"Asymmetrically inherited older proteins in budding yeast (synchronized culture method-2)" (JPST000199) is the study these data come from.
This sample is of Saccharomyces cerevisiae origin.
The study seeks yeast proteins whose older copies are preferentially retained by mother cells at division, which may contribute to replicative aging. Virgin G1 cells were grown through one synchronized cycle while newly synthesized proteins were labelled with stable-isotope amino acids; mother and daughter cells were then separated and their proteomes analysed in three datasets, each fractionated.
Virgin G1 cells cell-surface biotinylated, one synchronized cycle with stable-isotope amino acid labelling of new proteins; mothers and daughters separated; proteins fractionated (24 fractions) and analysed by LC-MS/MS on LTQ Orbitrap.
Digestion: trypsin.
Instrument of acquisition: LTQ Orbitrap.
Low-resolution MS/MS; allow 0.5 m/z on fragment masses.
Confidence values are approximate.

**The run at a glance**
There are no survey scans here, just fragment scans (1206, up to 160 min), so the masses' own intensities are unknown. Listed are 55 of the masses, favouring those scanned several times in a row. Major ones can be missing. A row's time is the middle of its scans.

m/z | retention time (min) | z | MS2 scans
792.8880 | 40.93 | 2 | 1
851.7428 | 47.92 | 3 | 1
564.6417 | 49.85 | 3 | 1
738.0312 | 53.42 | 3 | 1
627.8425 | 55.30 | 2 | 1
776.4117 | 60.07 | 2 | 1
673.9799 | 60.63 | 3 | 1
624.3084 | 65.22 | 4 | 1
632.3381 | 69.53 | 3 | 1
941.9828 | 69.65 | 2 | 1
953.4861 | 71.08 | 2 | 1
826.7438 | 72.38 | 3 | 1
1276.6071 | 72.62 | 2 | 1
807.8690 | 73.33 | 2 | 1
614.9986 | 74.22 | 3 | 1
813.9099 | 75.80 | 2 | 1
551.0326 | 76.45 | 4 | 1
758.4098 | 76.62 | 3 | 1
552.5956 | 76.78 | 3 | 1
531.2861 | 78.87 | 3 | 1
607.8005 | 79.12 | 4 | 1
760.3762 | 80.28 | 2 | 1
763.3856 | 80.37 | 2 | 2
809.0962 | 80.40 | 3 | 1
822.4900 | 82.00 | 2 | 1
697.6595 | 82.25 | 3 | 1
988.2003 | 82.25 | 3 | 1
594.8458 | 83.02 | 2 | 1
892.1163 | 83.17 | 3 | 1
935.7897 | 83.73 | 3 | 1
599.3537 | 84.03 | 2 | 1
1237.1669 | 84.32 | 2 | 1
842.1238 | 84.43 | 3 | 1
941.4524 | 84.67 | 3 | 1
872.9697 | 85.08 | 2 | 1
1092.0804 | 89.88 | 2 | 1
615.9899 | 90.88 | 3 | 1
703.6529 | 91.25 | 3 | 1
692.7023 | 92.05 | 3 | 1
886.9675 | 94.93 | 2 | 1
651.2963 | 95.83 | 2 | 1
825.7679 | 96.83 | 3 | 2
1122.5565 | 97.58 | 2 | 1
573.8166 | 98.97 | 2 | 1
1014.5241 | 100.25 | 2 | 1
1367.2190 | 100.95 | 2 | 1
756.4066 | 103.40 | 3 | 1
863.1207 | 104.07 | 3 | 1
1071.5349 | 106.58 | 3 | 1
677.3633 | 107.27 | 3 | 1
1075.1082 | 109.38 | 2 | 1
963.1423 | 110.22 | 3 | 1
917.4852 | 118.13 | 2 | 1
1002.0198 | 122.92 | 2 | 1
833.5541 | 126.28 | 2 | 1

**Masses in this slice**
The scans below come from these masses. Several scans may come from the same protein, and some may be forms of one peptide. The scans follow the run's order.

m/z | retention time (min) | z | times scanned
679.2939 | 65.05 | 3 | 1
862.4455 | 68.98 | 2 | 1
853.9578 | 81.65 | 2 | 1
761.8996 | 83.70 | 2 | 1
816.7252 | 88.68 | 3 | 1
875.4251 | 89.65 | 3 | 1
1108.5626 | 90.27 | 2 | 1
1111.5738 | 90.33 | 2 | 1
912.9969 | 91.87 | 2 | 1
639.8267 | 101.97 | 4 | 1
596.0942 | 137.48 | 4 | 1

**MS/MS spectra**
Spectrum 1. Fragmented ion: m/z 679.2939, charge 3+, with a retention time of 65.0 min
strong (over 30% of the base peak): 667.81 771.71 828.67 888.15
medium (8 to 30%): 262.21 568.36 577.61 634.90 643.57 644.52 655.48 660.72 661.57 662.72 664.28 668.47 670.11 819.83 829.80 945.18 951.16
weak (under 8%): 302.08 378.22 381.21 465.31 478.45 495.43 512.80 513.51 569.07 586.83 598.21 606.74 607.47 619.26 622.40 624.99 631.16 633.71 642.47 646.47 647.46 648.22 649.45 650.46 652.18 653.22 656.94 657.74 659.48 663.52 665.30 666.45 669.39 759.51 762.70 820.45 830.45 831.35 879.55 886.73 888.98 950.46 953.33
Assignments: none
Interpretation: unidentified

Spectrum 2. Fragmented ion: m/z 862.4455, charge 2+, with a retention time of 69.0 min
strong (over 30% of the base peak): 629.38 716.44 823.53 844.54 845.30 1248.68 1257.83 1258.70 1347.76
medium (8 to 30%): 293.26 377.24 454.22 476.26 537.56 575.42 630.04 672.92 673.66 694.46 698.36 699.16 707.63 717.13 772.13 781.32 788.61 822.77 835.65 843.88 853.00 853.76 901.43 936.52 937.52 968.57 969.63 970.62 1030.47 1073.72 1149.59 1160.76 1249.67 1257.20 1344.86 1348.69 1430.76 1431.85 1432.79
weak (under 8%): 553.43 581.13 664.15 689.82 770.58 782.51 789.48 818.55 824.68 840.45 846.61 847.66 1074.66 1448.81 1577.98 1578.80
Assignments: 694.46 is y6; 823.53 is y7 +E; 936.52 is y8 +I; 1073.72 is y9 +H; 537.56 is y9++; 1160.76 is y10 +S; 581.13 is y10++; 1257.83 is y11 +P; 629.38 is y11++; 1344.86 is y12 +S; 672.92 is y12++; 1431.85 is y13 +S; 716.44 is y13++; 293.26 is b2 +YE; 901.43 is b8; 1030.47 is b9 +E; 664.15 is y12-H2O++; 772.13 is y14-H2O++; 853.76 is parent-H2O++; 824.68 is y7 M+1; 937.52 is y8 M+1; 1074.66 is y9 M+1; 1258.70 is y11 M+1; 1432.79 is y13 M+1
Interpretation: YESSPSHIELVVTEK(+6.02) [99%]
Protein: Large ribosomal subunit protein uL22B (RPL17B, P46990) (or a close relative)

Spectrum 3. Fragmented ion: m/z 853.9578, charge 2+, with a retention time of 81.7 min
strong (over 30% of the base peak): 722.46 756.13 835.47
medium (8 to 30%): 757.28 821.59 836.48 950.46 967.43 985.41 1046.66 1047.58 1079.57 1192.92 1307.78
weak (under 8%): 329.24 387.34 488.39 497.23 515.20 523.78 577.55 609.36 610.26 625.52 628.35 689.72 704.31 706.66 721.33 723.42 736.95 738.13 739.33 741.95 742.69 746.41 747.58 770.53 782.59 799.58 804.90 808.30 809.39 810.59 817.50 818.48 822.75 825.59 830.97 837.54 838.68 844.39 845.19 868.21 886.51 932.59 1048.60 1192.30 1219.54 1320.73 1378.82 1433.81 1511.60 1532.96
Assignments: 387.34 is y3 +IVR; 488.39 is y4 +T; 625.52 is y5 +H; 722.46 is y6 +P; 821.59 is y7 +V; 950.46 is y8 +E; 1079.57 is y9 +E; 1192.92 is y10 +L; 1307.78 is y11 +D; 1378.82 is y12 +A; 746.41 is y13++ +I; 810.59 is y14++ +Q; 329.24 is b3 +SQI; 515.20 is b5 +AD; 628.35 is b6 +L; 886.51 is b8 +EE; 985.41 is b9 +V; 1219.54 is b11 +PH; 1320.73 is b12 +T; 1433.81 is b13 +I; 1532.96 is b14 +V; 932.59 is y8-H2O; 497.23 is b5-H2O; 610.26 is b6-H2O; 967.43 is b9-H2O; 723.42 is y6 M+1; 822.75 is y7 M+1
Interpretation: SQIADLEEVPHTIVR [99%]
Protein: Nicotinamide/nicotinic acid mononucleotide adenylyltransferase 2 (NMA2, P53204)

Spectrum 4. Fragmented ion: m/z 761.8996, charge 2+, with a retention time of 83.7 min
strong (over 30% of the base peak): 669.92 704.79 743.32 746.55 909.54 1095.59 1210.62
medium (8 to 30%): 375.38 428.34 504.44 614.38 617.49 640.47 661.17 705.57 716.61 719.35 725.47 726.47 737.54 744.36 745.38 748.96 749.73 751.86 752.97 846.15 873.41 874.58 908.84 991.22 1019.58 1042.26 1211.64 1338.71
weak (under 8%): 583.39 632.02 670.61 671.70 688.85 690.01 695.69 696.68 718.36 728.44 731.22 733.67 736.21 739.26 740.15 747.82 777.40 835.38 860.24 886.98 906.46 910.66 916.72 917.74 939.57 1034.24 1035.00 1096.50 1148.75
Assignments: 375.38 is y3 +SIR; 504.44 is y4 +E; 617.49 is y5 +I; 746.55 is y6 +E; 909.54 is y7 +Y; 1095.59 is y8 +W; 1210.62 is y9 +D; 1338.71 is y10 +K; 669.92 is y10++; 428.34 is b4; 614.38 is b5 +W; 777.40 is b6 +Y; 906.46 is b7 +E; 1019.58 is b8 +I; 1148.75 is b9 +E; 728.44 is y6-H2O; 752.97 is parent-H2O++; 910.66 is y7 M+1; 1096.50 is y8 M+1; 1211.64 is y9 M+1
Interpretation: AIKDWYEIESIR [99%]
Protein: Uncharacterized peptidase YFR006W (YFR006W, P43590)

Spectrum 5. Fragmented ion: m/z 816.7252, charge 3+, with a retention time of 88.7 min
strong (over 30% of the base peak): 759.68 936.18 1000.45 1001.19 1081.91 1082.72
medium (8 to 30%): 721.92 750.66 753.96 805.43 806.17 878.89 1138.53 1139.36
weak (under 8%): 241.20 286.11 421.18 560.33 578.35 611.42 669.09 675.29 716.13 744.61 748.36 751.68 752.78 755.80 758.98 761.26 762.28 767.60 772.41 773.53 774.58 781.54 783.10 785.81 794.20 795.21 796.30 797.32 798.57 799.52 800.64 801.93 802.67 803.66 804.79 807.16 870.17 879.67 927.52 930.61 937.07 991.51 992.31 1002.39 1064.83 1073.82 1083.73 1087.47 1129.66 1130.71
Assignments: 773.53 is y7; 669.09 is y12++; 750.66 is y13++ +Y; 878.89 is y15++ +EQ; 936.18 is y16++ +N; 1000.45 is y17++ +E; 1081.91 is y18++ +Y; 721.92 is y18+++; 1138.53 is y19++ +I; 759.68 is y19+++; 286.11 is b3 +TAI; 578.35 is b5 +YE; 805.43 is y14-H2O++; 991.51 is y17-H2O++; 675.29 is b6-NH3; 774.58 is y7 M+1
Interpretation: TAIYENEQYGETLYGVMHAPR(+6.02) [99%]
Protein: GPI transamidase component GAA1 (GAA1, P39012)

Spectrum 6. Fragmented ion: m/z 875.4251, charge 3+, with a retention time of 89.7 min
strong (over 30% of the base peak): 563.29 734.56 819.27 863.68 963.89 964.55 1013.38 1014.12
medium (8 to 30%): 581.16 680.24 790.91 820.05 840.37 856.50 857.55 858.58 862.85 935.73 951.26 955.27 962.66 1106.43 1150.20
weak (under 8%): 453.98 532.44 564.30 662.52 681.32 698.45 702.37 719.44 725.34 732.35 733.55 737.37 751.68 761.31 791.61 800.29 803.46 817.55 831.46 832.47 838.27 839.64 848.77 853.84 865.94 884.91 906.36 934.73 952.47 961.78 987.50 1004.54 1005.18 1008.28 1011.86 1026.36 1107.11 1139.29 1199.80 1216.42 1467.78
Assignments: 1467.78 is y12; 734.56 is y12++; 790.91 is y13++ +I; 819.27 is y14++ +G; 884.91 is y15++ +M; 935.73 is y16++ +T; 963.89 is y17++ +G; 1013.38 is y18++ +V; 1106.43 is y19++ +W; 1150.20 is y20++ +S; 1199.80 is y21++ +V; 698.45 is b6; 856.50 is b8 +GT; 987.50 is b9 +M; 581.16 is b5-H2O; 680.24 is b6-H2O; 737.37 is b7-H2O; 955.27 is y17-H2O++ or y17-NH3++; 681.32 is b6-H2O M+1
Interpretation: EPVSWVGTMGIPTDELPHEVC(+57.02)HK(+6.02) [90%]
Protein: Trehalose synthase complex regulatory subunit TPS3 (TPS3, P38426)

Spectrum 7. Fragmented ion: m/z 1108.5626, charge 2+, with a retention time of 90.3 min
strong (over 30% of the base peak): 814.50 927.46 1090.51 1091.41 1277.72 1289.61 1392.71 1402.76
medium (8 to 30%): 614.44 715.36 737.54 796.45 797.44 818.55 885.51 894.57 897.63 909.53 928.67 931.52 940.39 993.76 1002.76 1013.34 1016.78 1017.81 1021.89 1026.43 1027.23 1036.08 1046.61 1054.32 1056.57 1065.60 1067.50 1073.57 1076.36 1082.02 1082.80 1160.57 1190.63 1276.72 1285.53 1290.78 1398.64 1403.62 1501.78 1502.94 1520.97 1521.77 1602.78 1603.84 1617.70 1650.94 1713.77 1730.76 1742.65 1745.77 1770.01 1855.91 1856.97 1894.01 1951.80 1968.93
Assignments: 818.55 is y7; 931.52 is y8 +I; 1046.61 is y9 +D; 1160.57 is y10 +N; 1289.61 is y11 +E; 1402.76 is y12 +I; 1501.78 is y13 +V; 1602.78 is y14 +T; 1730.76 is y15 +Q; 1894.01 is y16 +Y; 715.36 is b6; 814.50 is b7 +V; 927.46 is b8 +I; 1056.57 is b9 +E; 1285.53 is b11 +ND; 1398.64 is b12 +I; 1742.65 is b15 +SQE; 1855.91 is b16 +I; 1968.93 is b17 +L; 796.45 is b7-H2O; 909.53 is b8-H2O; 797.44 is b7-H2O M+1; 1290.78 is y11 M+1; 1403.62 is y12 M+1; 1502.94 is y13 M+1; 1603.84 is y14 M+1; 1856.97 is b16 M+1
Interpretation: GHQYQTVIENDISQEILTK [99%]
Protein: Cell division control protein 1 (CDC1, P40986)

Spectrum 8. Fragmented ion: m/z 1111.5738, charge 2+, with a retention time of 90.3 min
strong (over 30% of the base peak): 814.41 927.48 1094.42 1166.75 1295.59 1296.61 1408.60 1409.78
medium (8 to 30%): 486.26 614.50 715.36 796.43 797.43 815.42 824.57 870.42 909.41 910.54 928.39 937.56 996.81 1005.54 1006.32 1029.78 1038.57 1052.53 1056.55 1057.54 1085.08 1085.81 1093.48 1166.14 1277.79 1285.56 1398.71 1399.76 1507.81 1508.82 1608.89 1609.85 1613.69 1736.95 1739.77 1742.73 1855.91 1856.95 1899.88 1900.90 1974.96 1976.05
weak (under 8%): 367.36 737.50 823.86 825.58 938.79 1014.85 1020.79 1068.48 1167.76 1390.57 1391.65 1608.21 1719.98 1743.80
Relative to scan 7, this peptide measures about 6.02 Da heavier. The peaks in common include scan 7's b6, b7, b8, b9, b11, b12, b15 and b16. Shifted by that mass: that scan's y7 to 824.57, y8 to 937.56, y9 to 1052.53, y10 to 1166.75, y11 to 1295.59.
Assignments: 367.36 is y3 +LTK(+6.02); 737.50 is y6 +QEI; 824.57 is y7 +S; 937.56 is y8 +I; 1052.53 is y9 +D; 1166.75 is y10 +N; 1295.59 is y11 +E; 1408.60 is y12 +I; 1507.81 is y13 +V; 1608.89 is y14 +T; 1736.95 is y15 +Q; 1899.88 is y16 +Y; 1014.85 is y17++ +Q; 486.26 is b4; 715.36 is b6 +QT; 814.41 is b7 +V; 927.48 is b8 +I; 1056.55 is b9 +E; 1285.56 is b11 +ND; 1398.71 is b12 +I; 1613.69 is b14 +SQ; 1742.73 is b15 +E; 1855.91 is b16 +I; 1719.98 is y15-NH3; 1005.54 is y17-H2O++; 796.43 is b7-H2O; 909.41 is b8-H2O; 1038.57 is b9-H2O; 815.42 is b7 M+1; 825.58 is y7 M+1; 928.39 is b8 M+1; 1057.54 is b9 M+1; 1167.76 is y10 M+1; 1296.61 is y11 M+1; 1399.76 is b12 M+1; 1409.78 is y12 M+1; 1508.82 is y13 M+1; 1609.85 is y14 M+1; 1743.80 is b15 M+1; 1856.95 is b16 M+1; 1900.90 is y16 M+1
Interpretation: GHQYQTVIENDISQEILTK(+6.02) [99%]
Protein: Cell division control protein 1 (CDC1, P40986)

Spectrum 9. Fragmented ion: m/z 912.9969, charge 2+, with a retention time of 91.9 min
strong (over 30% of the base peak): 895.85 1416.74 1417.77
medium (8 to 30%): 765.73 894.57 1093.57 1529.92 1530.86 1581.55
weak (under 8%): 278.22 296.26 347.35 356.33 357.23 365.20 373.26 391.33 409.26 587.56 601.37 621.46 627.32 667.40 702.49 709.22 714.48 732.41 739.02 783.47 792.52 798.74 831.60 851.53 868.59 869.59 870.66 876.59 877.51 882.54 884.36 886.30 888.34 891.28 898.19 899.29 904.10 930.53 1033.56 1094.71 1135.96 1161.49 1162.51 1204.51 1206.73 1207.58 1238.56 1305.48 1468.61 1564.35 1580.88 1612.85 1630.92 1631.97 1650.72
Assignments: 702.49 is y6; 831.60 is y7 +E; 930.53 is y8 +V; 1093.57 is y9 +Y; 1206.73 is y10 +I; 1416.74 is y12 +PI; 1529.92 is y13 +I; 765.73 is y13++; 1630.92 is y14 +T; 296.26 is b3 +GHT; 409.26 is b4 +I; 732.41 is b7 +PII; 1238.56 is b11; 1612.85 is y14-H2O; 278.22 is b3-H2O; 391.33 is b4-H2O; 601.37 is b6-H2O; 714.48 is b7-H2O; 877.51 is b8-H2O; 904.10 is parent-H2O++; 1094.71 is y9 M+1; 1207.58 is y10 M+1; 1417.77 is y12 M+1; 1530.86 is y13 M+1; 1631.97 is y14 M+1
Interpretation: GHTIPIIYVEDEVAIR [99%]
Protein: Transcription elongation factor SPT6 (SPT6, P23615)

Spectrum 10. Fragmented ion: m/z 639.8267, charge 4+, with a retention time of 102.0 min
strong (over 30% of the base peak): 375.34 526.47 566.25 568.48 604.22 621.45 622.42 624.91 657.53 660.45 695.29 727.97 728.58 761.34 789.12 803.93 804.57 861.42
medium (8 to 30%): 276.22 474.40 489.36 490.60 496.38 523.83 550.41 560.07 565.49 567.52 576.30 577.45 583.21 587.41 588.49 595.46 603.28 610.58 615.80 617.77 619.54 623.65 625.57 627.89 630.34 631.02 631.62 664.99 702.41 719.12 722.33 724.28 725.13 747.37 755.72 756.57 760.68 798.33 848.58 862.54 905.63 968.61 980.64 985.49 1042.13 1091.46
Assignments: 980.64 is y8; 619.54 is y10++ +QE; 905.63 is y16++; 747.37 is b7; 568.48 is b11++; 624.91 is b12++ +I; 660.45 is b13++ +A; 724.28 is b14++ +Q; 789.12 is b15++ +E; 526.47 is b15+++
Interpretation: K(+6.02)GDSHSEMGSLIAQELNC(+57.02)IVVEK(+6.02) [40%]
Protein: ATP-dependent (S)-NAD(P)H-hydrate dehydratase (NNR2, P36059), if the peptide is right

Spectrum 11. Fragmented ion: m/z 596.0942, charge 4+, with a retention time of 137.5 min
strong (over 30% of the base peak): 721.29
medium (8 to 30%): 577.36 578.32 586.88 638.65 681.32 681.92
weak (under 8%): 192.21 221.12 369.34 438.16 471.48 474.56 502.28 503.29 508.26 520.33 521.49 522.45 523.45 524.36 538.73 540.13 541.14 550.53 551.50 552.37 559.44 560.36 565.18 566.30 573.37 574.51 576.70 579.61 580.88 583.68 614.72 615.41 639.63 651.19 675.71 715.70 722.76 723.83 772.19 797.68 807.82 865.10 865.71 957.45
Assignments: none
Interpretation: no reliable match

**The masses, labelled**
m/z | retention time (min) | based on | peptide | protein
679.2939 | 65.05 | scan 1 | not assigned | -
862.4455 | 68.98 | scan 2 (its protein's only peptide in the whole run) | YESSPSHIELVVTEK(+6.02) | RPL17B (or a close relative) (rests on one peptide)
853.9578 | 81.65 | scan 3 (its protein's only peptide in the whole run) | SQIADLEEVPHTIVR | NMA2 (rests on one peptide)
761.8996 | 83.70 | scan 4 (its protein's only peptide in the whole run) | AIKDWYEIESIR | YFR006W (rests on one peptide)
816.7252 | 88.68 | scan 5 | TAIYENEQYGETLYGVMHAPR(+6.02) | GAA1
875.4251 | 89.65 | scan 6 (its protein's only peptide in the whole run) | EPVSWVGTMGIPTDELPHEVC(+57.02)HK(+6.02) | TPS3 (rests on one peptide)
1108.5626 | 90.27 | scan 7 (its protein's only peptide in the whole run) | GHQYQTVIENDISQEILTK | CDC1 (rests on one peptide)
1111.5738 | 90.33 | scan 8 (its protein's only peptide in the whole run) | GHQYQTVIENDISQEILTK(+6.02) | CDC1 (rests on one peptide)
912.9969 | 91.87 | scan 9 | GHTIPIIYVEDEVAIR | SPT6
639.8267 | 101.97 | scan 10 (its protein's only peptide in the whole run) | K(+6.02)GDSHSEMGSLIAQELNC(+57.02)IVVEK(+6.02) (only a guess) | NNR2, if the peptide is right (rests on one peptide)
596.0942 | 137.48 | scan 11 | not assigned | -